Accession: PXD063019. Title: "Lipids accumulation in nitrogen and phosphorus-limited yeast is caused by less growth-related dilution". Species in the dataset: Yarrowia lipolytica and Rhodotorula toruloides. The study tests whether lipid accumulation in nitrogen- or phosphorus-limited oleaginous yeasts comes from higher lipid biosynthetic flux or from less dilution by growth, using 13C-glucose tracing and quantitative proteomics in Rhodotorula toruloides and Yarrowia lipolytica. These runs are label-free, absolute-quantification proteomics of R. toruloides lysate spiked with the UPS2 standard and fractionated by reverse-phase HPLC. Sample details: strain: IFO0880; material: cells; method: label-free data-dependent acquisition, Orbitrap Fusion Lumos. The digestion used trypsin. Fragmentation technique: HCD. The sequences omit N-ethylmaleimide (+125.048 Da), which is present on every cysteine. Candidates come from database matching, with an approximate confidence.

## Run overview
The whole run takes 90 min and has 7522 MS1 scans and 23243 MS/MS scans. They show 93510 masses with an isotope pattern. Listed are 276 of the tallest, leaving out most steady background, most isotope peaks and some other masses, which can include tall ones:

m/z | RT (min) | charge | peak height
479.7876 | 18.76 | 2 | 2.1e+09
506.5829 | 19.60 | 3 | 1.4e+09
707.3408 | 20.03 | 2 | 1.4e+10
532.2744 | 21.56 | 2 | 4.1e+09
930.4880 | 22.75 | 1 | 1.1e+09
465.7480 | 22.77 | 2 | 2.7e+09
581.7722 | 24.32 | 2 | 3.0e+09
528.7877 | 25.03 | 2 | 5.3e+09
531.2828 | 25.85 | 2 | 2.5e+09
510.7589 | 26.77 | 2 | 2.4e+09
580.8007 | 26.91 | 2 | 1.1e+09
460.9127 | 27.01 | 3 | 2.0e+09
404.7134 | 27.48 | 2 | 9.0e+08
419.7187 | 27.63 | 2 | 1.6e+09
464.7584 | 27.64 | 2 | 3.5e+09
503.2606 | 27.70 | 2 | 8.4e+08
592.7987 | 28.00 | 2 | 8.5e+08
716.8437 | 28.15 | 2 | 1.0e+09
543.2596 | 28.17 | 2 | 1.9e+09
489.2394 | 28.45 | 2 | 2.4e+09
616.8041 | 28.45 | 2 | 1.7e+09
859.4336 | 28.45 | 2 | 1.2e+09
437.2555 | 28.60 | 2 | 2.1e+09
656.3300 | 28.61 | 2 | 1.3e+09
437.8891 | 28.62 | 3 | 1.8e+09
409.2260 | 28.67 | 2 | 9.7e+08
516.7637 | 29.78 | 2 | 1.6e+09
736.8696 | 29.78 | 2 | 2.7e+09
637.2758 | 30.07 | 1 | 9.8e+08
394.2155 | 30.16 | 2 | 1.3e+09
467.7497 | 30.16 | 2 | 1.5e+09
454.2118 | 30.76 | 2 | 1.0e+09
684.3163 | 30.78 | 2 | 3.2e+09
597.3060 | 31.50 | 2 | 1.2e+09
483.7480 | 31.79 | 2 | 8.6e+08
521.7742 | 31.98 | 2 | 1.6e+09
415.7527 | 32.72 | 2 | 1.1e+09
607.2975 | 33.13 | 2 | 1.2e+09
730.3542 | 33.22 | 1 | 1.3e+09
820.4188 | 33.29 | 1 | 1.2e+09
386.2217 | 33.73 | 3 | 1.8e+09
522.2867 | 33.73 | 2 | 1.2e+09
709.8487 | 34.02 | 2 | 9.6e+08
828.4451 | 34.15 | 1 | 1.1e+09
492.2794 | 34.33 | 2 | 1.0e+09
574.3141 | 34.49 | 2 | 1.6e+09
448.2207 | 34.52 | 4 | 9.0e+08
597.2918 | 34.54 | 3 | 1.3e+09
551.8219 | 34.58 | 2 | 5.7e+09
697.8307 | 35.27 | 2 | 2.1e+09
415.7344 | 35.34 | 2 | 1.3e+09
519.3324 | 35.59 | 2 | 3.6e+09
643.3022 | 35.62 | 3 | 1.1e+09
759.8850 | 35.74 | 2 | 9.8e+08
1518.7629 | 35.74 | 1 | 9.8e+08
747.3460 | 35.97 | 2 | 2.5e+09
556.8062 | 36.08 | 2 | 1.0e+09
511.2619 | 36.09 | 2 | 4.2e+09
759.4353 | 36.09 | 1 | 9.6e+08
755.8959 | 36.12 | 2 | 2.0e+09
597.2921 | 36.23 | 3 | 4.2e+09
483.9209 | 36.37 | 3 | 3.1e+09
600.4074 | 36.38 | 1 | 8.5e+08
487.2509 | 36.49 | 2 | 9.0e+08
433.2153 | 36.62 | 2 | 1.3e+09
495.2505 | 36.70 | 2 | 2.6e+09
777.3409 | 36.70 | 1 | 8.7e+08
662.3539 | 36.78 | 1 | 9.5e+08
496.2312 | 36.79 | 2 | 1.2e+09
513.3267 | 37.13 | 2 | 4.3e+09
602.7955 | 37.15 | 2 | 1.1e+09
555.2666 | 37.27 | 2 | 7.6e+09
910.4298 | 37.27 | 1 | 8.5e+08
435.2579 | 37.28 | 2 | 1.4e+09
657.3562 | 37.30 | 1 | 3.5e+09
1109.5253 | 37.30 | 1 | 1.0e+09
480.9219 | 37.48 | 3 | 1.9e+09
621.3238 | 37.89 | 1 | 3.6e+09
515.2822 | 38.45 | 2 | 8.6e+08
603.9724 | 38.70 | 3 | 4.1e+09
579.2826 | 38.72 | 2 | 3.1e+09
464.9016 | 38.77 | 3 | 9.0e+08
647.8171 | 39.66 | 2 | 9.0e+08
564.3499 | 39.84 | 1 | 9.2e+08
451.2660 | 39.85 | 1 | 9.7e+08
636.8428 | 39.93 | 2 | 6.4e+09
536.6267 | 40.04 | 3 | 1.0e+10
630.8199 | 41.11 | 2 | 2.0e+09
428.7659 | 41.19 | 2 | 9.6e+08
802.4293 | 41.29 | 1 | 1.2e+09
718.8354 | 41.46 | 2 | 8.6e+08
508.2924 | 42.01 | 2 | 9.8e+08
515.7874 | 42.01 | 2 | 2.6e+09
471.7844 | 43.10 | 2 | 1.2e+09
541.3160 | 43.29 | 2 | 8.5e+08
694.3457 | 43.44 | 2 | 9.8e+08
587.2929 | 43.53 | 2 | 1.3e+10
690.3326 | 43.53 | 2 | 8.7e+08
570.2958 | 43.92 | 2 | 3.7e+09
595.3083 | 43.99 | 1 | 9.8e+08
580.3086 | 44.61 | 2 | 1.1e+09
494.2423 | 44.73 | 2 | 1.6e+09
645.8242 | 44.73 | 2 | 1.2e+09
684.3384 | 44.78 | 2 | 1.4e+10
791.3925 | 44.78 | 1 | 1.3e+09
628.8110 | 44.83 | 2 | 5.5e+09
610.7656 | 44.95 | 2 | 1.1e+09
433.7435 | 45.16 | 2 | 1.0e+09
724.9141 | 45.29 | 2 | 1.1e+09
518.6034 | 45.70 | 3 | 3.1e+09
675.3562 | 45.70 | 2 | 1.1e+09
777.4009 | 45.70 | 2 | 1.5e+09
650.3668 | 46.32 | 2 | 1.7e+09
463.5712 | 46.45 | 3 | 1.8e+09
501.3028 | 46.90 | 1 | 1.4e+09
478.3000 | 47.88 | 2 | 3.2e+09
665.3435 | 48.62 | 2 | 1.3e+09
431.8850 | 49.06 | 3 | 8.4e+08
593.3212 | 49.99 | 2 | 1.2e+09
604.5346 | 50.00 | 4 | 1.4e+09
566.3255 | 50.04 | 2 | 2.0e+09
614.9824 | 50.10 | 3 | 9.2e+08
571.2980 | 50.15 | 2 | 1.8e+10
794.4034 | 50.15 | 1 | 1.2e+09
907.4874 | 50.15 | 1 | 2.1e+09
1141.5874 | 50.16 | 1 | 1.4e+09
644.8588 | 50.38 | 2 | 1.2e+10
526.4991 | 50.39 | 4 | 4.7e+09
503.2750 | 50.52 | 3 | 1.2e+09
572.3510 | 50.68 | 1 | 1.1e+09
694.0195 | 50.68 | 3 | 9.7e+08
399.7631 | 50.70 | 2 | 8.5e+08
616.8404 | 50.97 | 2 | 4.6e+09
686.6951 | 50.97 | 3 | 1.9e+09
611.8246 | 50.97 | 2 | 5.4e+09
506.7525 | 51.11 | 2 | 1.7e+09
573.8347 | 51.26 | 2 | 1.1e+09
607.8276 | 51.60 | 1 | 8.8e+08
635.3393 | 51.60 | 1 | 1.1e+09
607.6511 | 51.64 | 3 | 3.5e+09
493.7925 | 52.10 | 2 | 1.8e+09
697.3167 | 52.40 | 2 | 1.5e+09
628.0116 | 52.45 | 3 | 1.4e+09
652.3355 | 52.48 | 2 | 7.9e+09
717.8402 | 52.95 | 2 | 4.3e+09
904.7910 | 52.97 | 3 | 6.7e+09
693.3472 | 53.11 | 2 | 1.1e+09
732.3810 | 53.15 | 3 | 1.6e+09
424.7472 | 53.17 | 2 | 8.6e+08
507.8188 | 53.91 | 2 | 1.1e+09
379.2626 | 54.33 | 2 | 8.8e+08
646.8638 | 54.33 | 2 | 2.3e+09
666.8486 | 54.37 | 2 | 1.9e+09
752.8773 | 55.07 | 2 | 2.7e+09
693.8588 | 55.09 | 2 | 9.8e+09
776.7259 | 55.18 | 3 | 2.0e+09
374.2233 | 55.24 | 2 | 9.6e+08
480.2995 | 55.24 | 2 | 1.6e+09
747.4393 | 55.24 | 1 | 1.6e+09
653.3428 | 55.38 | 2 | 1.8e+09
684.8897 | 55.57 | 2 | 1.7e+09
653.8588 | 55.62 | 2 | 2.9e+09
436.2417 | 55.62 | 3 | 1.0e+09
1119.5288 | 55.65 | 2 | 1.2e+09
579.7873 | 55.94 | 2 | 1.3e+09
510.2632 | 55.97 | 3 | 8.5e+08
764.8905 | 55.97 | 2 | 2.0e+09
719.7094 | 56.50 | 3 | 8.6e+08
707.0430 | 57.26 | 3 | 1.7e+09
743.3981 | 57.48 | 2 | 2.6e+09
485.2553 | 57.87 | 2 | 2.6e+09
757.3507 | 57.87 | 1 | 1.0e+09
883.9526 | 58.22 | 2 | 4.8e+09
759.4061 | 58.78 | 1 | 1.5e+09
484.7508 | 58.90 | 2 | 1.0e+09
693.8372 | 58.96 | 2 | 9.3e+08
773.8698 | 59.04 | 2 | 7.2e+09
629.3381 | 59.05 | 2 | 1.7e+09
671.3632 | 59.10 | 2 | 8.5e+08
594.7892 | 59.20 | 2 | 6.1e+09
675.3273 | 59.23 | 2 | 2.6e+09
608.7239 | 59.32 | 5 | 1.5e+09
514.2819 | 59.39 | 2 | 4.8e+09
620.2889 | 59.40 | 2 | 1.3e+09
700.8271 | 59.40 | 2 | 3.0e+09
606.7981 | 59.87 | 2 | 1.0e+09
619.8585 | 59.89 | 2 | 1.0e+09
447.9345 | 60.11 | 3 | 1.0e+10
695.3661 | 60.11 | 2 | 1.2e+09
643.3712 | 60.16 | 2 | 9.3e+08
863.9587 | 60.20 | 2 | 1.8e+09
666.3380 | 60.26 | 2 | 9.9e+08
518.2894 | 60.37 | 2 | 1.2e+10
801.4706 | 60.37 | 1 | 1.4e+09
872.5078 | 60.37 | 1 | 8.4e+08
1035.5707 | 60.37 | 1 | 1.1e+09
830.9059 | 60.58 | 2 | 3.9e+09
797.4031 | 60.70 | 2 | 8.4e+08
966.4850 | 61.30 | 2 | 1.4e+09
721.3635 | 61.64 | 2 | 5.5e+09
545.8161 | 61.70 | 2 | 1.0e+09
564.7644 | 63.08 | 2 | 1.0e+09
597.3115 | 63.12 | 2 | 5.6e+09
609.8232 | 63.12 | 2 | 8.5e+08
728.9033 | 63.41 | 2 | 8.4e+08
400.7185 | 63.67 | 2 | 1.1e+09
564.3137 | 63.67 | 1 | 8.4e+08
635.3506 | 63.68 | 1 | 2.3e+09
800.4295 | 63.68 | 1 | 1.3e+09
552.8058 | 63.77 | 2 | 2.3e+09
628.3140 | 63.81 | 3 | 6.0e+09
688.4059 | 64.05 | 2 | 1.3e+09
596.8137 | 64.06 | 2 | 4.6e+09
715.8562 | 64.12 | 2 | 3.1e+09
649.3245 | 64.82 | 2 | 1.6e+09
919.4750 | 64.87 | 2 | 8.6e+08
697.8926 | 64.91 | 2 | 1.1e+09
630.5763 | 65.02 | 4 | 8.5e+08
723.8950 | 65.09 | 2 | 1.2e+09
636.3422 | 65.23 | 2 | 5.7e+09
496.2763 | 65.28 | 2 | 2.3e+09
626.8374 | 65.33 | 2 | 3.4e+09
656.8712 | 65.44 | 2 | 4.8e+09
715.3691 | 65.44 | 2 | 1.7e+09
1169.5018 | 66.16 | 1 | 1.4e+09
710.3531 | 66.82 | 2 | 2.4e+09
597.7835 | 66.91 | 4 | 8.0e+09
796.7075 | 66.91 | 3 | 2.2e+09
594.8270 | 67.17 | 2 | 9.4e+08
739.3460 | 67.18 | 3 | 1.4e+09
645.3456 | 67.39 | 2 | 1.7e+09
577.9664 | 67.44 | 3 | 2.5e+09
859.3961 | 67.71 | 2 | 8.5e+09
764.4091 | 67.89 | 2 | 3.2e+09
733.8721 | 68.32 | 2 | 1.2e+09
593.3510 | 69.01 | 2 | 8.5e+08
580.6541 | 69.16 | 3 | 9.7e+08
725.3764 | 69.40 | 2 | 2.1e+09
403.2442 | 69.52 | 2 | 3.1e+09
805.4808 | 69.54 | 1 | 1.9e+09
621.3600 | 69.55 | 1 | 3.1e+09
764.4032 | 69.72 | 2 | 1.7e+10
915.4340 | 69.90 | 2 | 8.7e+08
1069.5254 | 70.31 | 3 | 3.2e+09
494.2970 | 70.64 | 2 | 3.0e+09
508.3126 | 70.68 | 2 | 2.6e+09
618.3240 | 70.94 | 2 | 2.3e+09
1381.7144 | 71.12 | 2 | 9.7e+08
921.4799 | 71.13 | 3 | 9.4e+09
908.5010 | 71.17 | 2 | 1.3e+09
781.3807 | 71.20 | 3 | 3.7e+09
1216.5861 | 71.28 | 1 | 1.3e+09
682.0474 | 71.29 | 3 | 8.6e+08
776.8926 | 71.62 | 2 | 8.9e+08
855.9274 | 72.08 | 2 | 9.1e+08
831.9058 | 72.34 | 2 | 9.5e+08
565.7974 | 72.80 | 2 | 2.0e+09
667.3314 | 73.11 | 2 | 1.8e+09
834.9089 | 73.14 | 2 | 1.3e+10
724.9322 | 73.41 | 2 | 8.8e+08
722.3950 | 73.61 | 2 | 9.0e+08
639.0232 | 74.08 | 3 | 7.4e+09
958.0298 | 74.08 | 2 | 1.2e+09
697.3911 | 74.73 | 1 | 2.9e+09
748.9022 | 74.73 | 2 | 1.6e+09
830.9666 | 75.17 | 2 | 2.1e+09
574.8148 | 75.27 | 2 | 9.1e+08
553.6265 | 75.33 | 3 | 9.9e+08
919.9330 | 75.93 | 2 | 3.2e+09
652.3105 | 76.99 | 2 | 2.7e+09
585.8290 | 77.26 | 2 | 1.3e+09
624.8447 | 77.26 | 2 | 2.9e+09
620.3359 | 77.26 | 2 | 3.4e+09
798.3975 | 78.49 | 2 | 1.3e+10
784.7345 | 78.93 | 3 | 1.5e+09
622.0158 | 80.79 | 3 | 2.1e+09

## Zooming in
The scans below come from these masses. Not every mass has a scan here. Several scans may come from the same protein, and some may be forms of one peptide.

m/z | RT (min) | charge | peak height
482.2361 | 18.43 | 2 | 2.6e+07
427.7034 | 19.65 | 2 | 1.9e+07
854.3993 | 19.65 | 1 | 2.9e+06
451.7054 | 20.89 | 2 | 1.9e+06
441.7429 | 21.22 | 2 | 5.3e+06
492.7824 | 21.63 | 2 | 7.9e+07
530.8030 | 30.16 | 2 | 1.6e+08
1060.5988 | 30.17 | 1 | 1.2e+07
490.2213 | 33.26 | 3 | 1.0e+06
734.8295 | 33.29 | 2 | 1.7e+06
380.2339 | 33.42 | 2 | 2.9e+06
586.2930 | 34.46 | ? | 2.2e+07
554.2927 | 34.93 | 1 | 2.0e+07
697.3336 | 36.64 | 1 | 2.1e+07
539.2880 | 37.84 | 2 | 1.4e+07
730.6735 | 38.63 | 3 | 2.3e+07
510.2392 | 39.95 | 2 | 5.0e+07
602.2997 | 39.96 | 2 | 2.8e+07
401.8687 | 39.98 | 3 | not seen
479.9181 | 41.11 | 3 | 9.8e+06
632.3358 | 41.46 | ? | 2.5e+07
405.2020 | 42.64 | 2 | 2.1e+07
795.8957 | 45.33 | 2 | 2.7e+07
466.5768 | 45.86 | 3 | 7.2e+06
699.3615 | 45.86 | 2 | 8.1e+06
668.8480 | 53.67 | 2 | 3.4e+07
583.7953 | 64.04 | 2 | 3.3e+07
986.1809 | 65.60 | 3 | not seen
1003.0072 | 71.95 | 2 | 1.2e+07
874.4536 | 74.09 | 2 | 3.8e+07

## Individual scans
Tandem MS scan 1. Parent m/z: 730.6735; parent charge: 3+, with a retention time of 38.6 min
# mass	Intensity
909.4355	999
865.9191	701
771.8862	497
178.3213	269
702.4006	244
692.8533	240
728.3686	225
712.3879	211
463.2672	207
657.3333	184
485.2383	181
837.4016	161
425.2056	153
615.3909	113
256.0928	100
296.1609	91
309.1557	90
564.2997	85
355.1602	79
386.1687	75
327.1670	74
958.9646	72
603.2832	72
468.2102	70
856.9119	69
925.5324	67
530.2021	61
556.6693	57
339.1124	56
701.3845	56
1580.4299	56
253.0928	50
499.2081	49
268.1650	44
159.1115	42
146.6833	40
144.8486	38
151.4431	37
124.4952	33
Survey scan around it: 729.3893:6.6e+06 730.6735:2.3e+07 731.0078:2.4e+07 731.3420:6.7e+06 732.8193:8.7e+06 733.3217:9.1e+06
Peak identities:
925.53,y8
463.27,y8²⁺
564.30,y10²⁺ +SD
657.33,y12²⁺ +GE
692.85,y13²⁺ +A
728.37,y14²⁺ +A
771.89,y15²⁺ +S
837.40,y16²⁺ +M
865.92,y17²⁺ +G
909.44,y18²⁺ +S
958.96,y19²⁺ +V
856.91,y17-H2O²⁺
256.09,b3-H2O
Peptide candidates:
- EGSVSGMSAAGESDIGTPRPER (confidence 90%)
Source protein: BY PROTMAP: gi|472587140|gb|EMS24639.1| clock controlled protein [Rhodosporidium toruloides NP11] gi|647394674|emb|CDR35907.1| RHTO0S01e09890g1_1 [Rhodosporidium toruloides] (FGENESH: predicted gene_2.449, A0A0K3C6W6)

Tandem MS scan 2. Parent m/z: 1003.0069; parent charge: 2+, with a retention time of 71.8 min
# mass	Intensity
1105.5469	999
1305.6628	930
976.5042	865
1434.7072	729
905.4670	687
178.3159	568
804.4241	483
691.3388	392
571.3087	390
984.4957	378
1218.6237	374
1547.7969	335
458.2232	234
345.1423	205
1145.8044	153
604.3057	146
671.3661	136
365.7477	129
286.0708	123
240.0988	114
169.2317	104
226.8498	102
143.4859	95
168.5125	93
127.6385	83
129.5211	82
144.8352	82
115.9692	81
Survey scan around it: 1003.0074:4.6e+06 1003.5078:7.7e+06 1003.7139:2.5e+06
Peak identities:
604.31,y5
691.34,y6 +S
804.42,y7 +L
905.47,y8 +T
976.50,y9 +A
1105.55,y10 +E
1218.62,y11 +L
1305.66,y12 +S
1434.71,y13 +E
1547.80,y14 +L
458.22,b4
571.31,b5 +L
345.14,internal SEQ
Peptide candidates:
- LSEQLESLEATLSTEQAR (confidence 99%)
Source protein: SUN domain-containing protein (FGENESH: predicted gene_1.448, A0A0K3C7D1)

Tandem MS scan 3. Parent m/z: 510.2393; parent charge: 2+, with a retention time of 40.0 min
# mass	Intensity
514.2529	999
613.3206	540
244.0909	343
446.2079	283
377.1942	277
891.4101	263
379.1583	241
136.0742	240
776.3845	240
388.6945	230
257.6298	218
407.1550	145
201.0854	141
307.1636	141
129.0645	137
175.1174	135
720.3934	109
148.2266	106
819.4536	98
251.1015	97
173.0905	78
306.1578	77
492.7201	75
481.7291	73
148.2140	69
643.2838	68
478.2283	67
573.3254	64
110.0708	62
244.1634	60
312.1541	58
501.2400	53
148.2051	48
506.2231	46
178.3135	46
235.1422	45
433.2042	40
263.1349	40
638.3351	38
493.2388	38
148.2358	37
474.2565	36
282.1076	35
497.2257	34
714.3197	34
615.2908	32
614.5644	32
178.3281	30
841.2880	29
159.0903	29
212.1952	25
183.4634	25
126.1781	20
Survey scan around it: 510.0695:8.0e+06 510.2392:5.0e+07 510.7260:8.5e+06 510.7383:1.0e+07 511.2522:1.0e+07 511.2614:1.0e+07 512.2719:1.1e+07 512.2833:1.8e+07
Peak identities:
175.12,y1 +R
306.16,y2 +M
377.19,y3 +A
514.25,y4 +H
257.63,y4²⁺
613.32,y5 +V
307.16,y5²⁺
776.38,y6 +Y
388.69,y6²⁺
891.41,y7 +D
446.21,y7²⁺
481.73,y8²⁺ +A
129.06,b2 +GA
244.09,b3 +D
407.16,b4 +Y
506.22,b5 +V
643.28,b6 +H
714.32,b7 +A
497.23,y4-NH3
379.16,a4
478.23,a5
110.07,imm. H
136.07,imm. Y
Peptide candidates:
- GADYVHAMR (confidence 99%)
Source protein: lipoyl(octanoyl) transferase (FGENESH: predicted gene_6.302, A0A0K3CCN3)

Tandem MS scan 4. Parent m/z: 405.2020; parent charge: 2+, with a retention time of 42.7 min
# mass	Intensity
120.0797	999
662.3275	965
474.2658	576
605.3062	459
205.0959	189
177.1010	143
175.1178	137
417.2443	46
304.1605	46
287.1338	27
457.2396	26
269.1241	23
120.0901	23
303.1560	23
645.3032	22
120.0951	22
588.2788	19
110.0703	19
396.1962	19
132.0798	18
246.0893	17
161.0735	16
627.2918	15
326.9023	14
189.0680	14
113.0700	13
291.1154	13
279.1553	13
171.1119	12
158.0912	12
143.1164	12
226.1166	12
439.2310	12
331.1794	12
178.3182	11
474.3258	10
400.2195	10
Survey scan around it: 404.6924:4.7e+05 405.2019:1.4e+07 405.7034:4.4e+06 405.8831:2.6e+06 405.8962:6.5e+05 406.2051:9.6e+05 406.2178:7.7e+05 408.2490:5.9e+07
Peak identities:
175.12,y1 +R
304.16,y2 +E
417.24,y3 +L
474.27,y4 +G
605.31,y5 +M
303.16,y5²⁺
662.33,y6 +G
205.10,b2 +FG
158.09,y1-NH3
287.13,y2-NH3
400.22,y3-NH3
457.24,y4-NH3
588.28,y5-NH3
645.30,y6-NH3
177.10,a2
396.20,precursor-H2O²⁺
143.12,internal GL-CO
161.07,internal GM-CO
171.11,internal GL
189.07,internal GM
246.09,internal GMG
120.08,imm. F
Peptide candidates:
- FGMGLER (confidence 99%)
Source protein: Nucleolar rRNA processing-related protein (AAT19DRAFT_14889, A0A2T0A9E1)

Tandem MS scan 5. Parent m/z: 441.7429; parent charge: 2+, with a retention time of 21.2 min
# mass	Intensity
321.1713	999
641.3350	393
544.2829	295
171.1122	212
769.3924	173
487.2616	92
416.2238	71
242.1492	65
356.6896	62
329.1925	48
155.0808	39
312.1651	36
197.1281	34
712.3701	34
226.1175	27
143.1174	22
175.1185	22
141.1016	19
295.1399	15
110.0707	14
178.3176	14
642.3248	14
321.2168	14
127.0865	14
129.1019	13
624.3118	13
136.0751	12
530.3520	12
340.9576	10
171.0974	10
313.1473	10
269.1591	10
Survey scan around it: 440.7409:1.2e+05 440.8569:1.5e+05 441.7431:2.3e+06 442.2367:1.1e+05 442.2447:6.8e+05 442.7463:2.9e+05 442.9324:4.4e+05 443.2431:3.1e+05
Peak identities:
175.12,y1 +R
329.19,y3 +PG
416.22,y4 +S
487.26,y5 +A
544.28,y6 +G
641.34,y7 +P
321.17,y7²⁺
712.37,y8 +A
356.69,y8²⁺
769.39,y9 +G
171.11,b2 +IG
242.15,b3 +A
312.17,y3-NH3
624.31,y7-NH3
143.12,a2
127.09,internal PG-CO
155.08,internal PG
226.12,internal GAP
313.15,internal PGAS
Peptide candidates:
- IGAPGASPGR (confidence 99%)
Source protein: BY PROTMAP: gi|472587140|gb|EMS24639.1| clock controlled protein [Rhodosporidium toruloides NP11] gi|647394674|emb|CDR35907.1| RHTO0S01e09890g1_1 [Rhodosporidium toruloides] (FGENESH: predicted gene_2.449, A0A0K3C6W6)

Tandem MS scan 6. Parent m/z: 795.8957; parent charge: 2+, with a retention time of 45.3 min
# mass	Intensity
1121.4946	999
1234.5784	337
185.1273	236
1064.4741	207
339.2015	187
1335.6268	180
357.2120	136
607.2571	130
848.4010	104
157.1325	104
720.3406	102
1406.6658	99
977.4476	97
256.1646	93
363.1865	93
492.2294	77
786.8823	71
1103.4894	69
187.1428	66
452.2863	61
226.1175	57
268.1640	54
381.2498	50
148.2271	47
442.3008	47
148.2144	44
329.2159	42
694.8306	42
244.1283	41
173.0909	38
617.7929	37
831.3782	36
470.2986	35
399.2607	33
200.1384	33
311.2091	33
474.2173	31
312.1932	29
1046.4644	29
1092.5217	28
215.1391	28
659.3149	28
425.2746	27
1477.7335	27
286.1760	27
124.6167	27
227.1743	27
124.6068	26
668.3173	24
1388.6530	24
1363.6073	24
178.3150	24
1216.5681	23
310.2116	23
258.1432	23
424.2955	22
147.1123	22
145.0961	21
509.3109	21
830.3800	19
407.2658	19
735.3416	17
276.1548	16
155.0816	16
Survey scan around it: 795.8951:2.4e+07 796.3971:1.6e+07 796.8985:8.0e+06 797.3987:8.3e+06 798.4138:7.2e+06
Peak identities:
147.11,y1 +K
276.15,y2 +E
363.19,y3 +S
492.23,y4 +E
607.26,y5 +D
720.34,y6 +L
848.40,y7 +Q
977.45,y8 +E
1064.47,y9 +S
1121.49,y10 +G
1234.58,y11 +L
617.79,y11²⁺
1335.63,y12 +T
668.32,y12²⁺
1406.67,y13 +A
185.13,b2 +LA
256.16,b3 +A
357.21,b4 +T
470.30,b5 +L
258.14,y2-H2O
474.22,y4-H2O
830.38,y7-H2O
831.38,y7-NH3
1046.46,y9-H2O
1103.49,y10-H2O
1216.57,y11-H2O
659.31,y12-H2O²⁺
1388.65,y13-H2O
694.83,y13-H2O²⁺
339.20,b4-H2O
452.29,b5-H2O
509.31,b6-H2O
157.13,a2
329.22,a4
442.30,a5
145.10,internal AT-CO
155.08,internal AT-H2O
173.09,internal AT
187.14,internal TL-CO
215.14,internal TL
226.12,internal AAT-H2O
244.13,internal AAT
268.16,internal ATL-H2O
286.18,internal ATL
Peptide candidates:
- LAATLGSEQLDESEK (confidence 99%)
Source protein: Transcription factor IIIC 90kDa subunit N-terminal domain-containing protein (AAT19DRAFT_8812, A0A2T0AIC3)

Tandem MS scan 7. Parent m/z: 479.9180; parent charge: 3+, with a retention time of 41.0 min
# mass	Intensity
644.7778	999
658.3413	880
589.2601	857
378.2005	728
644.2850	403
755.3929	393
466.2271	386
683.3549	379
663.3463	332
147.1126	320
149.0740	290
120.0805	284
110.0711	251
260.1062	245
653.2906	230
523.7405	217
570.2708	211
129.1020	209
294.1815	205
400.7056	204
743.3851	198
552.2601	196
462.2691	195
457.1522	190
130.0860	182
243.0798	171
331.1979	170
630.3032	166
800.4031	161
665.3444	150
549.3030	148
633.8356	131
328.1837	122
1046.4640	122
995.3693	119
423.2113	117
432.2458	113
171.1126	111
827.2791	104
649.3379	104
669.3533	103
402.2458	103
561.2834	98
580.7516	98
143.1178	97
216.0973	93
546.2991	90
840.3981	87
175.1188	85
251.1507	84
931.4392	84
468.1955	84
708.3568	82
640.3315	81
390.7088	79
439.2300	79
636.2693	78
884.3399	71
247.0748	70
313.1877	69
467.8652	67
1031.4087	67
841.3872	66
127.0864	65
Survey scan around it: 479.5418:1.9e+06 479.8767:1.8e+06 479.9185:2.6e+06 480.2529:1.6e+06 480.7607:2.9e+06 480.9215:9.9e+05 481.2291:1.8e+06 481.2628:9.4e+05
Peak identities:
147.11,y1 +K
331.20,y3 +PS
432.25,y4 +T
561.28,y5 +E
658.34,y6 +P
755.39,y7 +P
378.20,y7²⁺
439.23,b4
570.27,b5 +M
683.35,b6 +L
390.71,b7²⁺ +P
129.10,y1-H2O
130.09,y1-NH3
313.19,y3-H2O
640.33,y6-H2O
552.26,b5-H2O
665.34,b6-H2O
110.07,imm. H
Peptide candidates:
- TLHSMLPPETPSK (confidence 99%)
Source protein: mitochondrial intermediate peptidase (AAT19DRAFT_10738, A0A2S9ZZK0)

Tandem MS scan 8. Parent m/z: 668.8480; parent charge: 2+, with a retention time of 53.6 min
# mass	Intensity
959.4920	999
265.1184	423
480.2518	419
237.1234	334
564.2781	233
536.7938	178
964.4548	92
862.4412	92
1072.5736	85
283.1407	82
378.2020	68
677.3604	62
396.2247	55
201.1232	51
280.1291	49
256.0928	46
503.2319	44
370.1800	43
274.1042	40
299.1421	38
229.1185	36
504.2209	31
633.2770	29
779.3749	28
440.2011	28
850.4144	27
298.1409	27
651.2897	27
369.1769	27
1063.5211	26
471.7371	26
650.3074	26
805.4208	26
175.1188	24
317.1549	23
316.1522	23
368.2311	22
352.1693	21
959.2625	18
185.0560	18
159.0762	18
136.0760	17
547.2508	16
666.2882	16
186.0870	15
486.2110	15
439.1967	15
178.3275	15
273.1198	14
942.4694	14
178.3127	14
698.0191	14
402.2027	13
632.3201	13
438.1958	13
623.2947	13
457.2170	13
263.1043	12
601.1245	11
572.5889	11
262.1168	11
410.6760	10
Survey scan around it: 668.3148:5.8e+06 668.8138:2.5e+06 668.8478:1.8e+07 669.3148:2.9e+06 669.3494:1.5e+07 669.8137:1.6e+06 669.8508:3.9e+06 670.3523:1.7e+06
Peak identities:
175.12,y1 +R
564.28,y4 +PYE
677.36,y5 +I
805.42,y6 +Q
862.44,y7 +G
959.49,y8 +P
480.25,y8²⁺
1072.57,y9 +L
536.79,y9²⁺
265.12,b2 +TY
378.20,b3 +L
547.25,y4-NH3
942.47,y8-NH3
471.74,y8-NH3²⁺
237.12,a2
186.09,internal GQ
283.14,internal PGQ
396.22,internal LPGQ
136.08,imm. Y
Peptide candidates:
- TYLPGQIPYER (confidence 99%)
Source protein: lipoyl(octanoyl) transferase (FGENESH: predicted gene_6.302, A0A0K3CCN3)

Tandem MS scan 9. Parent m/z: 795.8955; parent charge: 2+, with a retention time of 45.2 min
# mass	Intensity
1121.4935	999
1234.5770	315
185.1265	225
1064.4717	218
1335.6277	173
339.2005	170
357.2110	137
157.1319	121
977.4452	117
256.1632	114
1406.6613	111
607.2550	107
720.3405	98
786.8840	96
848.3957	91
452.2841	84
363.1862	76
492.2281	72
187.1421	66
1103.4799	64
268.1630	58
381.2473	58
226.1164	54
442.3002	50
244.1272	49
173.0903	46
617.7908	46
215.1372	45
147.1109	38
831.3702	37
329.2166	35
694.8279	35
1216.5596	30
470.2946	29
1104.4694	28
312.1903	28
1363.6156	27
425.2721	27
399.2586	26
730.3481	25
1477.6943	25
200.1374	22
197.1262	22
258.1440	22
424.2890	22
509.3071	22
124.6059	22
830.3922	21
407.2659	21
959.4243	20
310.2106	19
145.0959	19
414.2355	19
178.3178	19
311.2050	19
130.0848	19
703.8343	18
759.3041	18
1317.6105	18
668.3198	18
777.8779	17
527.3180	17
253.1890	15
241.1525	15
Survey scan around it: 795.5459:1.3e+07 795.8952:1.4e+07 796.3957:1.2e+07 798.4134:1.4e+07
The same precursor as scan 6 and at about the same time. The peaks in common include scan 6's y8, y9, y10, y11, y11²⁺, y12, y12²⁺ and y13.
Peak identities:
147.11,y1 +K
363.19,y3 +SE
492.23,y4 +E
607.26,y5 +D
720.34,y6 +L
848.40,y7 +Q
977.45,y8 +E
1064.47,y9 +S
1121.49,y10 +G
1234.58,y11 +L
617.79,y11²⁺
1335.63,y12 +T
668.32,y12²⁺
1406.66,y13 +A
703.83,y13²⁺
1477.69,y14 +A
185.13,b2 +LA
256.16,b3 +A
357.21,b4 +T
470.29,b5 +L
527.32,b6 +G
130.08,y1-NH3
258.14,y2-H2O
830.39,y7-H2O
831.37,y7-NH3
959.42,y8-H2O
1103.48,y10-H2O
1104.47,y10-NH3
1216.56,y11-H2O
1317.61,y12-H2O
694.83,y13-H2O²⁺
730.35,y14-H2O²⁺
339.20,b4-H2O
452.28,b5-H2O
509.31,b6-H2O
157.13,a2
329.22,a4
442.30,a5
786.88,precursor-H2O²⁺
145.10,internal AT-CO
173.09,internal AT
187.14,internal TL-CO
197.13,internal TL-H2O
215.14,internal TL
226.12,internal AAT-H2O
244.13,internal AAT
Peptide candidates:
- LAATLGSEQLDESEK (confidence 99%)
Source protein: Transcription factor IIIC 90kDa subunit N-terminal domain-containing protein (AAT19DRAFT_8812, A0A2T0AIC3)

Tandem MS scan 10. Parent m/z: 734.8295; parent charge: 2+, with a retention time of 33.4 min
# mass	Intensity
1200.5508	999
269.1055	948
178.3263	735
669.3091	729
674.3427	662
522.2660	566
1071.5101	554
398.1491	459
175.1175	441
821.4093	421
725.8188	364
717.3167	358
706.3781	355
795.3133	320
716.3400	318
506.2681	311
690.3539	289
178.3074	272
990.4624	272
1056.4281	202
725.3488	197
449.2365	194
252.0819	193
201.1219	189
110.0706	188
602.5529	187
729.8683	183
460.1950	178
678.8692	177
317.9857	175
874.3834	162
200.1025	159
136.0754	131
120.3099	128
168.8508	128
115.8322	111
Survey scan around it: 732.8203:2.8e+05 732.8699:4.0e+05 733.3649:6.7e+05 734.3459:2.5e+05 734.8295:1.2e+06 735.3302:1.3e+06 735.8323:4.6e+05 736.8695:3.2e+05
Peak identities:
449.24,y5
674.34,y8 +PGA
821.41,y9 +F
1071.51,y11 +SY
1200.55,y12 +E
669.31,y13²⁺ +H
269.11,b2 +MH
398.15,b3 +E
795.31,b6 +SYF
725.82,precursor-H2O²⁺
200.10,internal GAA
110.07,imm. H
136.08,imm. Y
Peptide candidates:
- MHESYFPGAAGSSK (confidence 90%)
Source protein: BY PROTMAP: gi|472587140|gb|EMS24639.1| clock controlled protein [Rhodosporidium toruloides NP11] gi|647394674|emb|CDR35907.1| RHTO0S01e09890g1_1 [Rhodosporidium toruloides] (FGENESH: predicted gene_2.449, A0A0K3C6W6)

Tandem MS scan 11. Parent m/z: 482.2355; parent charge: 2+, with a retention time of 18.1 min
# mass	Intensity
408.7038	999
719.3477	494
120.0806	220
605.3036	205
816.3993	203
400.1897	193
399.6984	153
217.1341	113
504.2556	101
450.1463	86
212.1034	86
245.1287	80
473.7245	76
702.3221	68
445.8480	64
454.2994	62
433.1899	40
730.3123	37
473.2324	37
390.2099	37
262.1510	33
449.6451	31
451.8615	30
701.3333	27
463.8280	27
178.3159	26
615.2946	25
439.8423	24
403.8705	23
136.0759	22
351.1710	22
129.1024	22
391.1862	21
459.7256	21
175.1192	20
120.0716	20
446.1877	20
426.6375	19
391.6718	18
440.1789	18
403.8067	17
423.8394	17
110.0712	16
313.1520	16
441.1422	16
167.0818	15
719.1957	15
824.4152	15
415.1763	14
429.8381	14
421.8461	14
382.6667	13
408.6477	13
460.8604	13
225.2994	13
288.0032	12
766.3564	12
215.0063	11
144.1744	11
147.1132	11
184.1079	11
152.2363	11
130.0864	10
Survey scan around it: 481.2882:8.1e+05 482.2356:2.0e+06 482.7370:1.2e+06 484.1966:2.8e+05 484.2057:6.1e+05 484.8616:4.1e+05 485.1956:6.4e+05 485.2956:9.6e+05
Peak identities:
175.12,y1 +R
262.15,y2 +S
390.21,y3 +Q
504.26,y4 +N
605.30,y5 +T
719.35,y6 +N
816.40,y7 +P
408.70,y7²⁺
245.13,b2 +FP
702.32,b6
701.33,y6-H2O
351.17,y6-H2O²⁺
399.70,y7-H2O²⁺
400.19,y7-NH3²⁺
217.13,a2
473.23,precursor-H2O²⁺
473.72,precursor-NH3²⁺
184.11,internal PN-CO
212.10,internal PN
313.15,internal PNT
120.08,imm. F
Peptide candidates:
- FPNTNQSR (confidence 99%)
Source protein: Cytochrome c oxidase subunit (Rt10032_c14g5211, A0A511KNU2)

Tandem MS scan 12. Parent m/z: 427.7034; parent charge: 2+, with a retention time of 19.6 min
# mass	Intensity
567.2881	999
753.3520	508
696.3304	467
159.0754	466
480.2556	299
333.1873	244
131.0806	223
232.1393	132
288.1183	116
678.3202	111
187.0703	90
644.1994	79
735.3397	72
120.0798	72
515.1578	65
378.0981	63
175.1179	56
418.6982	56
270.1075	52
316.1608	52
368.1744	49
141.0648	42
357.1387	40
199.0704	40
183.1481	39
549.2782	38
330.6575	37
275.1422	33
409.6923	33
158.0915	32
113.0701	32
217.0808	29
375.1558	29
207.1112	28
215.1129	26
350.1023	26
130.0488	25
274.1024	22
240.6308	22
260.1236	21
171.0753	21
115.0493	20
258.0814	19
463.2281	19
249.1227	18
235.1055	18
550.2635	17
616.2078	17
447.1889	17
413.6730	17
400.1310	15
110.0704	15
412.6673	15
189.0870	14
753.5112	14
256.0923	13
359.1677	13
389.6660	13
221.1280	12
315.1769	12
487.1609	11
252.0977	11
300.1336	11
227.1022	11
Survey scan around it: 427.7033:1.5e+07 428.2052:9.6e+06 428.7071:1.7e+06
Peak identities:
175.12,y1 +R
232.14,y2 +G
333.19,y3 +T
480.26,y4 +F
240.63,y4²⁺
567.29,y5 +S
696.33,y6 +E
753.35,y7 +G
159.08,b2 +TG
288.12,b3 +E
158.09,y1-NH3
215.11,y2-NH3
315.18,y3-H2O
316.16,y3-NH3
463.23,y4-NH3
549.28,y5-H2O
550.26,y5-NH3
275.14,y5-H2O²⁺
678.32,y6-H2O
735.34,y7-H2O
368.17,y7-H2O²⁺
141.06,b2-H2O
270.11,b3-H2O
357.14,b4-H2O
131.08,a2
260.12,a3
418.70,precursor-H2O²⁺
187.07,internal GE
189.09,internal ES-CO
199.07,internal ES-H2O
207.11,internal SF-CO
217.08,internal ES
221.13,internal FT-CO
235.11,internal SF
249.12,internal FT
256.09,internal GES-H2O
274.10,internal GES
120.08,imm. F
Peptide candidates:
- TGESFTGR (confidence 99%)
Source protein: Carbamoyl phosphate synthase arginine-specific small chain (FGENESH: predicted gene_3.481, A0A0K3C8U1)

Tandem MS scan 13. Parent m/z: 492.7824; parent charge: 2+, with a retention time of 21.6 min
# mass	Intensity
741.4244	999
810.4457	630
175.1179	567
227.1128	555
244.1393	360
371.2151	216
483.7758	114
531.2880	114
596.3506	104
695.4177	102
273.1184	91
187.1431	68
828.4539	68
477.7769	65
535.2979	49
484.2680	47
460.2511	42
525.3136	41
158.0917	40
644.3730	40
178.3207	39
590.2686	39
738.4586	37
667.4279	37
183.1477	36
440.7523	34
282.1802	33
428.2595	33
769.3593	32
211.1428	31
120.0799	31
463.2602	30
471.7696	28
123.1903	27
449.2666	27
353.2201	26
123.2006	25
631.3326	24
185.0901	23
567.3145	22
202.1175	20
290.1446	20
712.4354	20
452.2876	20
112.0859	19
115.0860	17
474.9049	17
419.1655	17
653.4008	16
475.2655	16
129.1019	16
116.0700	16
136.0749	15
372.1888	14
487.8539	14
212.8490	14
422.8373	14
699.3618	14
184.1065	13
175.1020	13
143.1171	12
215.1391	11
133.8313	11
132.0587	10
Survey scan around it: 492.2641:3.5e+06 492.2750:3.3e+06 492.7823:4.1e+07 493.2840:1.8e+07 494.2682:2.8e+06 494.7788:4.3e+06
Peak identities:
175.12,y1 +R
290.14,y2 +D
460.25,y4 +AV
531.29,y5 +A
644.37,y6 +L
741.42,y7 +P
371.22,y7²⁺
449.27,y8²⁺ +R
244.14,b2 +SR
525.31,b5 +PLA
596.35,b6 +A
695.42,b7 +V
810.45,b8 +D
158.09,y1-NH3
273.12,y2-NH3
372.19,y3-NH3
440.75,y8-NH3²⁺
227.11,b2-NH3
667.43,a7
483.78,precursor-H2O²⁺
484.27,precursor-NH3²⁺
183.15,internal PL-CO
211.14,internal PL
282.18,internal PLA
353.22,internal PLAA
452.29,internal PLAAV
567.31,internal PLAAVD
112.09,imm. R-NH3
Peptide candidates:
- SRPLAAVDR (confidence 99%)
Source protein: Nucleolar rRNA processing-related protein (AAT19DRAFT_14889, A0A2T0A9E1)

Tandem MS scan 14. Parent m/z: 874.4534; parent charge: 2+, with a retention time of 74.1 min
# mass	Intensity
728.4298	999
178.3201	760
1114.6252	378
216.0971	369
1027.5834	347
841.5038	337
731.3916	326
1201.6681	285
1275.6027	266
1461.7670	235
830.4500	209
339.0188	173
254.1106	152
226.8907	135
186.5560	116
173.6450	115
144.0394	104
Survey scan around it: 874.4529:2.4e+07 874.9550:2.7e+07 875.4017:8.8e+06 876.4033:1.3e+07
Peak identities:
728.43,y7
841.50,y8 +L
1027.58,y9 +W
1114.63,y10 +S
1201.67,y11 +S
1461.77,y13 +PY
731.39,y13²⁺
216.10,b2 +TN
Peptide candidates:
- TNAPYSSWLPAQLATK (confidence 90%)
Source protein: RHTO0S06e00342g1_1 (RHTO0S_06e00342g, A0A061AUG7)

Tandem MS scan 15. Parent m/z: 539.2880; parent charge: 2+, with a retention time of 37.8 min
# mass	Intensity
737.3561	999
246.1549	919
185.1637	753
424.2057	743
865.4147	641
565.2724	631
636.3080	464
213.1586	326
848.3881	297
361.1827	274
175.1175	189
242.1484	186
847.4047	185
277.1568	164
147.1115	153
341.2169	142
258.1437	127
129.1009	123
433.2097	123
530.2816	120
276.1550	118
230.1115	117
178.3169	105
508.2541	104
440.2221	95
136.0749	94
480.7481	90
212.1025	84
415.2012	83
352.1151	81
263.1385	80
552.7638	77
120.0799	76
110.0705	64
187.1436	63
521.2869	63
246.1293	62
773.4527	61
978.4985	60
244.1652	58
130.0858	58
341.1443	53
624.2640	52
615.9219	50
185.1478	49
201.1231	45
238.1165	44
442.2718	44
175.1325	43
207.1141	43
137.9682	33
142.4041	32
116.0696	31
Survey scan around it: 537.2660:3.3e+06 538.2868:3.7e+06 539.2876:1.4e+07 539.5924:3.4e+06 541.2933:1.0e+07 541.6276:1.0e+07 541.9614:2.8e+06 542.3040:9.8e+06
Peak identities:
175.12,y1 +R
246.15,y2 +A
361.18,y3 +D
508.25,y4 +F
565.27,y5 +G
636.31,y6 +A
737.36,y7 +T
865.41,y8 +Q
433.21,y8²⁺
978.50,y9 +L
213.16,b2 +VL
341.22,b3 +Q
847.40,y8-H2O
848.39,y8-NH3
424.21,y8-H2O²⁺
480.75,y9-H2O²⁺
185.16,a2
530.28,precursor-H2O²⁺
212.10,internal QT-H2O
230.11,internal QT
242.15,internal LQ
120.08,imm. F
Peptide candidates:
- VLQTAGFDAR (confidence 99%)
Source protein: Cytochrome c oxidase subunit (Rt10032_c14g5211, A0A511KNU2)

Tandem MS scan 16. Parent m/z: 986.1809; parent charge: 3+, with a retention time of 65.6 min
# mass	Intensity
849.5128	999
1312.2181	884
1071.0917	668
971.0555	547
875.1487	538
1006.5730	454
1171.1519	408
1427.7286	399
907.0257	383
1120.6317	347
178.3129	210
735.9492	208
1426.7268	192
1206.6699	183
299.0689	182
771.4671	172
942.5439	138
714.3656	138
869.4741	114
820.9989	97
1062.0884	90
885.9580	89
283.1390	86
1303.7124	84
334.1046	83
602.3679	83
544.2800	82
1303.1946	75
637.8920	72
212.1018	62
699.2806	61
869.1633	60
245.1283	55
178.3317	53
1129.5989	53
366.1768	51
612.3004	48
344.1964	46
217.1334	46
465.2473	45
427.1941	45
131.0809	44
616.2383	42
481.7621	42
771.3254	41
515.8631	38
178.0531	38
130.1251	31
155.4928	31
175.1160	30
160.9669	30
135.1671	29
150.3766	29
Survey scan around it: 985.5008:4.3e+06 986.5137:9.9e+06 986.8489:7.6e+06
Peak identities: none made
Peptide candidates: not identified

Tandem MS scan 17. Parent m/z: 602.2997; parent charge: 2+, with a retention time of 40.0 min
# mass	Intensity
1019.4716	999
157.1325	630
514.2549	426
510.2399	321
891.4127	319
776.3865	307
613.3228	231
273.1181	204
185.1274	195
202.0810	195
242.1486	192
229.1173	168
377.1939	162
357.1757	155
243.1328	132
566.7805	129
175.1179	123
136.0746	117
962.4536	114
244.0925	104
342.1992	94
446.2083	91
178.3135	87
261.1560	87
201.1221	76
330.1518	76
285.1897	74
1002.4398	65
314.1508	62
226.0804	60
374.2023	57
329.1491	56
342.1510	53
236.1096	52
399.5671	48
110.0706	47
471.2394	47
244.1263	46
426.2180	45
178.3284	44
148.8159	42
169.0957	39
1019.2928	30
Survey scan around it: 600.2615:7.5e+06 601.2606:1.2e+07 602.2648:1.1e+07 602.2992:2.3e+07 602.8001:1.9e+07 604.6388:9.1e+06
Relative to scan 3, the neutral mass is about 184.12 Da heavier. The two peak together, so the shorter may have broken off the longer in the ion source. The peaks in common include that scan's y1, y3, y4, y5, y6, y7 and y7²⁺.
Peak identities:
175.12,y1 +R
377.19,y3 +AM
514.25,y4 +H
613.32,y5 +V
776.39,y6 +Y
891.41,y7 +D
446.21,y7²⁺
962.45,y8 +A
1019.47,y9 +G
510.24,y9²⁺
566.78,y10²⁺ +L
185.13,b2 +AL
242.15,b3 +G
1002.44,y9-NH3
157.13,a2
244.09,internal GAD
357.18,internal LGAD
110.07,imm. H
136.07,imm. Y
Peptide candidates:
- ALGADYVHAMR (confidence 99%)
Source protein: lipoyl(octanoyl) transferase (FGENESH: predicted gene_6.302, A0A0K3CCN3)

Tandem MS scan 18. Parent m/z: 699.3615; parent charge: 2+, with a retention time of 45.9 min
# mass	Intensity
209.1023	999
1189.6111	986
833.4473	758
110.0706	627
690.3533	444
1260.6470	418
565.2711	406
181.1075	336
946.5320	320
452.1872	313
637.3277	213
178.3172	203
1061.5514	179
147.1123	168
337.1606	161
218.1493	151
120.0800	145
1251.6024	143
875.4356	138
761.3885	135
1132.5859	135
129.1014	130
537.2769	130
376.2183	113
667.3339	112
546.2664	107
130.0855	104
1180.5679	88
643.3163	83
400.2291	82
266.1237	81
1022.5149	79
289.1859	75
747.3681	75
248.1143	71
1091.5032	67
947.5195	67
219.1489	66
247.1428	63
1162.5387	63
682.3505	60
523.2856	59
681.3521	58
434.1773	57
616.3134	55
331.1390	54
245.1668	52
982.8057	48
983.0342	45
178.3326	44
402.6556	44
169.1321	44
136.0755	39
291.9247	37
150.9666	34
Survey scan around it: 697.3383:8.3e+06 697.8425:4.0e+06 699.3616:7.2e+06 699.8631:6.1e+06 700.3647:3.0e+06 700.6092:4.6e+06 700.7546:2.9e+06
Peak identities:
147.11,y1 +K
218.15,y2 +A
289.19,y3 +A
376.22,y4 +S
523.29,y5 +F
637.33,y7 +GG
833.45,y9 +PV
946.53,y10 +L
1061.55,y11 +D
1132.59,y12 +A
1189.61,y13 +G
1260.65,y14 +A
209.10,b2 +HA
266.12,b3 +G
337.16,b4 +A
452.19,b5 +D
565.27,b6 +L
761.39,b8 +PV
875.44,b10 +GG
1180.57,b13 +FSA
1251.60,b14 +A
129.10,y1-H2O
130.09,y1-NH3
248.11,b3-H2O
434.18,b5-H2O
546.27,b12-H2O²⁺
181.11,a2
537.28,a6
690.35,precursor-H2O²⁺
110.07,imm. H
120.08,imm. F
Peptide candidates:
- HAGADLPVGGFSAAK (confidence 99%)
Source protein: Carbamoyl phosphate synthase arginine-specific small chain (FGENESH: predicted gene_3.481, A0A0K3C8U1)

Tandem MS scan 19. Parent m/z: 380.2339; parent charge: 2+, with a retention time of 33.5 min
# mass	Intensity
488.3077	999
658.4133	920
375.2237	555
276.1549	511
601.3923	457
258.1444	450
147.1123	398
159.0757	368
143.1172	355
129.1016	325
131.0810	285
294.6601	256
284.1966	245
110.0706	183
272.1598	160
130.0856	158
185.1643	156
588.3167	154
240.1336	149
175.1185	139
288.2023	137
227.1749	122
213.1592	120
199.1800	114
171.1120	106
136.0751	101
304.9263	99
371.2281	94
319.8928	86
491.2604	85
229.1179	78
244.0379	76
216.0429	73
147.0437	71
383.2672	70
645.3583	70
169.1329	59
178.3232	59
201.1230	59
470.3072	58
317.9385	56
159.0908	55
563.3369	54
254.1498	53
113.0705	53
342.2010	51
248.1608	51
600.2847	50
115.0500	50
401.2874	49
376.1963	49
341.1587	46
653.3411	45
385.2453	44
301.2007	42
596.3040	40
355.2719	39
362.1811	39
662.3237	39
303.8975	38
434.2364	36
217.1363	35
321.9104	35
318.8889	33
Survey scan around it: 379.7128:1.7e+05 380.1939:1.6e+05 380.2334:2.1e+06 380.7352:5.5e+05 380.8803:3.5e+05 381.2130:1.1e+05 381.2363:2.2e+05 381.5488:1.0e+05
Peak identities:
147.11,y1 +K
276.15,y2 +E
375.22,y3 +V
488.31,y4 +L
601.39,y5 +I
301.20,y5²⁺
658.41,y6 +G
159.08,b2 +TG
272.16,b3 +I
385.25,b4 +L
129.10,y1-H2O
130.09,y1-NH3
258.14,y2-H2O
254.15,b3-H2O
131.08,a2
371.23,precursor-H2O²⁺
143.12,internal GI-CO
171.11,internal GI
185.16,internal LV-CO
199.18,internal IL-CO
201.12,internal VE-CO
213.16,internal LV
227.17,internal IL
229.12,internal VE
284.20,internal GIL
342.20,internal LVE
383.27,internal GILV
Peptide candidates:
- TGILVEK (confidence 95%)
Source protein: Transcription factor IIIC 90kDa subunit N-terminal domain-containing protein (AAT19DRAFT_8812, A0A2T0AIC3)

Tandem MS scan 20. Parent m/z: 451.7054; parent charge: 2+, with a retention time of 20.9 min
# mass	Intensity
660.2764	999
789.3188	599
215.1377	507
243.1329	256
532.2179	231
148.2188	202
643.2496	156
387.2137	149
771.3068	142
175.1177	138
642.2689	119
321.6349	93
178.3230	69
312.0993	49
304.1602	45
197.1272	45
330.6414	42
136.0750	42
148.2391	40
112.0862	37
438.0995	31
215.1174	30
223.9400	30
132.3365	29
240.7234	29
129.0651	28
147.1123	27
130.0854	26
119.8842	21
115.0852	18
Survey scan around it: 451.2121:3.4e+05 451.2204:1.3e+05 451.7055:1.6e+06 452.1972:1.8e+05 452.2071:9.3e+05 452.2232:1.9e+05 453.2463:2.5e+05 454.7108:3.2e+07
Peak identities: none made
Peptide candidates: no confident match

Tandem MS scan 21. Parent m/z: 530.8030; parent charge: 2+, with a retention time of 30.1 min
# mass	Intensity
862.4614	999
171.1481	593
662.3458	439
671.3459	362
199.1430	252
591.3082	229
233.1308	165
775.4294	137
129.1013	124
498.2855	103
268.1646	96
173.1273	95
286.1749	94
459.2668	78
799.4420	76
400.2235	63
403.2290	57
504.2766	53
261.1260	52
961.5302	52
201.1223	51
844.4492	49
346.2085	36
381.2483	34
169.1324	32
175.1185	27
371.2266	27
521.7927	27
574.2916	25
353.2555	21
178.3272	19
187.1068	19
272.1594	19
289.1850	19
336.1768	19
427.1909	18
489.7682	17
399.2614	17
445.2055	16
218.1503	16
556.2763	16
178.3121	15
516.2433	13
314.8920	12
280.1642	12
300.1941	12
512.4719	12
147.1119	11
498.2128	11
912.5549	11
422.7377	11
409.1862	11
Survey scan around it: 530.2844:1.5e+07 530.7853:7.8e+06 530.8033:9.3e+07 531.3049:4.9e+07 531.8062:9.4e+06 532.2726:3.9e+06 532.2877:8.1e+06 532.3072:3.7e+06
Peak identities:
147.11,y1 +K
218.15,y2 +A
289.19,y3 +A
346.21,y4 +G
403.23,y5 +G
504.28,y6 +T
591.31,y7 +S
662.35,y8 +A
775.43,y9 +L
862.46,y10 +S
961.53,y11 +V
199.14,b2 +VV
286.17,b3 +S
399.26,b4 +L
129.10,y1-H2O
201.12,y2-NH3
272.16,y3-NH3
844.45,y10-H2O
268.16,b3-H2O
381.25,b4-H2O
171.15,a2
521.79,precursor-H2O²⁺
187.11,internal VS
371.23,internal VSLA
Peptide candidates:
- VVSLASTGGAAK (confidence 99%)
Source protein: Nucleolar rRNA processing-related protein (AAT19DRAFT_14889, A0A2T0A9E1)

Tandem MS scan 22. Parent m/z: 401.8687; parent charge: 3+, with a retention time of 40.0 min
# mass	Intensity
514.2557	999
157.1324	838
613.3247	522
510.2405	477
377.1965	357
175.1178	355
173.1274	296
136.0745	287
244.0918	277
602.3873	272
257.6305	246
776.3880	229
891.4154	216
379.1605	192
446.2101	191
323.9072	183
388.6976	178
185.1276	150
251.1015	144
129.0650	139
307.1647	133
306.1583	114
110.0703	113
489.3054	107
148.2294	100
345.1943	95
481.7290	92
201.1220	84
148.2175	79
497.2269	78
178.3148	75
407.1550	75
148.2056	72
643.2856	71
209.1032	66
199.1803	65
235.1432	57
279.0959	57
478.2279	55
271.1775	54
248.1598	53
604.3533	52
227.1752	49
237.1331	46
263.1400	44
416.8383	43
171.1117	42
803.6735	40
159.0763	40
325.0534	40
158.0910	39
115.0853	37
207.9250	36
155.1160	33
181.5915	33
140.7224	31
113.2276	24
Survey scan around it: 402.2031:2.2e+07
Same neutral mass as scan 17, in a different charge state and at about the same time. The peaks in common include scan 17's y1, y3, y4, y5, y6, y7, y7²⁺ and y9²⁺.
Peak identities:
175.12,y1 +R
306.16,y2 +M
377.20,y3 +A
514.26,y4 +H
257.63,y4²⁺
613.32,y5 +V
307.16,y5²⁺
776.39,y6 +Y
388.70,y6²⁺
891.42,y7 +D
446.21,y7²⁺
481.73,y8²⁺ +A
510.24,y9²⁺ +G
185.13,b2 +AL
158.09,y1-NH3
497.23,y4-NH3
157.13,a2
129.07,internal GA
171.11,internal LG
209.10,internal HA
235.14,internal YV-CO
237.13,internal VH
244.09,internal GAD
251.10,internal DY-CO
263.14,internal YV
279.10,internal DY
407.16,internal GADY
110.07,imm. H
136.07,imm. Y
Peptide candidates:
- ALGADYVHAMR (confidence 99%)
Source protein: lipoyl(octanoyl) transferase (FGENESH: predicted gene_6.302, A0A0K3CCN3)

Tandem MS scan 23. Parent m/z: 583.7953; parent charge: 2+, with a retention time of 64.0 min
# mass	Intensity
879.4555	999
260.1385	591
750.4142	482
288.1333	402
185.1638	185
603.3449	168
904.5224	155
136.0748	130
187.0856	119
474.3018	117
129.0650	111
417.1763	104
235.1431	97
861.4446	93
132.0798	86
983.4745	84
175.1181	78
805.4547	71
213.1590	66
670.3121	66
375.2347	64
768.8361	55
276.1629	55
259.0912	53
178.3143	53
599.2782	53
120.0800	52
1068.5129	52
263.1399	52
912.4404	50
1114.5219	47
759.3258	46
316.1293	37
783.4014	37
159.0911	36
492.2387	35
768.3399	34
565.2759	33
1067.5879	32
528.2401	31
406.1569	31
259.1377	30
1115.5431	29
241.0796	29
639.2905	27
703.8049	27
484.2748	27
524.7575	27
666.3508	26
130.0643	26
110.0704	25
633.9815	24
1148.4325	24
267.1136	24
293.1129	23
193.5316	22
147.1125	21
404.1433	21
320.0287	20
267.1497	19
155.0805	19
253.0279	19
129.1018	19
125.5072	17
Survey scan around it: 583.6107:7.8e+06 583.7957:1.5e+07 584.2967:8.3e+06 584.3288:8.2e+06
Peak identities:
175.12,y1 +R
276.16,y2 +T
375.23,y3 +V
474.30,y4 +V
603.34,y5 +E
750.41,y6 +F
879.46,y7 +E
288.13,b2 +TW
417.18,b3 +E
259.14,y2-NH3
861.44,y7-H2O
524.76,y8-NH3²⁺
260.14,a2
316.13,internal WE
406.16,internal EFE
120.08,imm. F
159.09,imm. W
Peptide candidates:
- TWEFEVVTR (confidence 99%)
Source protein: RHTO0S06e00342g1_1 (RHTO0S_06e00342g, A0A061AUG7)
Probable co-eluting peptide: VLEEYMAELAAHDEK/3 at m/z 583.28, with y1 147.11, b2 213.16, y4 528.24, y5 599.28, y6 670.31, y7 783.40, y8 912.44, y9 983.47, y10 1114.52

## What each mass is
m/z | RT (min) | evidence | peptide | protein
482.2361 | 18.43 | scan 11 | FPNTNQSR | Cytochrome c oxidase subunit (A0A511KNU2)
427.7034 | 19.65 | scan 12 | TGESFTGR | Carbamoyl phosphate synthase arginine-specific small chain (A0A0K3C8U1)
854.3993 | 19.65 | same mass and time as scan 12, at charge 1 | TGESFTGR | Carbamoyl phosphate synthase arginine-specific small chain (A0A0K3C8U1)
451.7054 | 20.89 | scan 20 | unknown | -
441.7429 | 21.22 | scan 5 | IGAPGASPGR | BY PROTMAP: gi|472587140|gb|EMS24639.1| clock controlled protein [Rhodosporidium toruloides NP11] gi|647394674|emb|CDR35907.1| RHTO0S01e09890g1_1 [Rhodosporidium toruloides] (A0A0K3C6W6)
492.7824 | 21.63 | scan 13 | SRPLAAVDR | Nucleolar rRNA processing-related protein (A0A2T0A9E1)
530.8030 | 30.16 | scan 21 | VVSLASTGGAAK | Nucleolar rRNA processing-related protein (A0A2T0A9E1)
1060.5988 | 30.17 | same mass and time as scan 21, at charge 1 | VVSLASTGGAAK | Nucleolar rRNA processing-related protein (A0A2T0A9E1)
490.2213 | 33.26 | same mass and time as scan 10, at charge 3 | MHESYFPGAAGSSK | BY PROTMAP: gi|472587140|gb|EMS24639.1| clock controlled protein [Rhodosporidium toruloides NP11] gi|647394674|emb|CDR35907.1| RHTO0S01e09890g1_1 [Rhodosporidium toruloides] (A0A0K3C6W6)
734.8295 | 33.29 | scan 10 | MHESYFPGAAGSSK | BY PROTMAP: gi|472587140|gb|EMS24639.1| clock controlled protein [Rhodosporidium toruloides NP11] gi|647394674|emb|CDR35907.1| RHTO0S01e09890g1_1 [Rhodosporidium toruloides] (A0A0K3C6W6)
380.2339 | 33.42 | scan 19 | TGILVEK | Transcription factor IIIC 90kDa subunit N-terminal domain-containing protein (A0A2T0AIC3)
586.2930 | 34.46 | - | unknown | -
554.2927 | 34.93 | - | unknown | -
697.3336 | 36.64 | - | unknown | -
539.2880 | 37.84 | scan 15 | VLQTAGFDAR | Cytochrome c oxidase subunit (A0A511KNU2)
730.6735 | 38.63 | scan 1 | EGSVSGMSAAGESDIGTPRPER | BY PROTMAP: gi|472587140|gb|EMS24639.1| clock controlled protein [Rhodosporidium toruloides NP11] gi|647394674|emb|CDR35907.1| RHTO0S01e09890g1_1 [Rhodosporidium toruloides] (A0A0K3C6W6)
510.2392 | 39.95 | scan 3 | GADYVHAMR | lipoyl(octanoyl) transferase (A0A0K3CCN3)
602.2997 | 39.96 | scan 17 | ALGADYVHAMR | lipoyl(octanoyl) transferase (A0A0K3CCN3)
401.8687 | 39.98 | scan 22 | ALGADYVHAMR | lipoyl(octanoyl) transferase (A0A0K3CCN3)
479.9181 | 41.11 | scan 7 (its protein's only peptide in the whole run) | TLHSMLPPETPSK | mitochondrial intermediate peptidase (A0A2S9ZZK0) (rests on one peptide)
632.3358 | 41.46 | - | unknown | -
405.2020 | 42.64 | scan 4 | FGMGLER | Nucleolar rRNA processing-related protein (A0A2T0A9E1)
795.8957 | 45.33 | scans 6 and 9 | LAATLGSEQLDESEK | Transcription factor IIIC 90kDa subunit N-terminal domain-containing protein (A0A2T0AIC3)
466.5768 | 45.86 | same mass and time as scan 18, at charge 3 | HAGADLPVGGFSAAK | Carbamoyl phosphate synthase arginine-specific small chain (A0A0K3C8U1)
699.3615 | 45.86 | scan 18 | HAGADLPVGGFSAAK | Carbamoyl phosphate synthase arginine-specific small chain (A0A0K3C8U1)
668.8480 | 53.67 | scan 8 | TYLPGQIPYER | lipoyl(octanoyl) transferase (A0A0K3CCN3)
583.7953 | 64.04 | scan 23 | TWEFEVVTR | RHTO0S06e00342g1_1 (A0A061AUG7)
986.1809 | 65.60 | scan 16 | unknown | -
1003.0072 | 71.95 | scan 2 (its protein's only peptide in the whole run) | LSEQLESLEATLSTEQAR | SUN domain-containing protein (A0A0K3C7D1) (rests on one peptide)
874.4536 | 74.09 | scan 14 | TNAPYSSWLPAQLATK | RHTO0S06e00342g1_1 (A0A061AUG7)

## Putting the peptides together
- Scans 1, 5 and 10: 3 peptides of BY PROTMAP: gi|472587140|gb|EMS24639.1| clock controlled protein [Rhodosporidium toruloides NP11] gi|647394674|emb|CDR35907.1| RHTO0S01e09890g1_1 [Rhodosporidium toruloides] (FGENESH: predicted gene_2.449, A0A0K3C6W6). These scans cover residues 245-254 and 446-481 of its 666 residues.
- Scans 3, 8, 17 and 22: 3 peptides of lipoyl(octanoyl) transferase (FGENESH: predicted gene_6.302, A0A0K3CCN3). These scans cover residues 34-44 and 118-128 of its 308 residues.
- Scans 4, 13 and 21: 3 peptides of Nucleolar rRNA processing-related protein (AAT19DRAFT_14889, A0A2T0A9E1). These scans cover residues 2-13, 700-708 and 790-796 of its 836 residues.
- Scans 6, 9 and 19: 2 peptides of Transcription factor IIIC 90kDa subunit N-terminal domain-containing protein (AAT19DRAFT_8812, A0A2T0AIC3). These scans cover residues 104-110 and 727-741 of its 866 residues.
- Scans 11 and 15: 2 peptides of Cytochrome c oxidase subunit (Rt10032_c14g5211, A0A511KNU2). These scans cover residues 10-27 of its 83 residues.
- Scans 12 and 18: 2 peptides of Carbamoyl phosphate synthase arginine-specific small chain (FGENESH: predicted gene_3.481, A0A0K3C8U1). These scans cover residues 45-52 and 417-431 of its 441 residues.
- Scans 14 and 23: 2 peptides of RHTO0S06e00342g1_1 (RHTO0S_06e00342g, A0A061AUG7). These scans cover residues 329-344 and 434-442 of its 479 residues.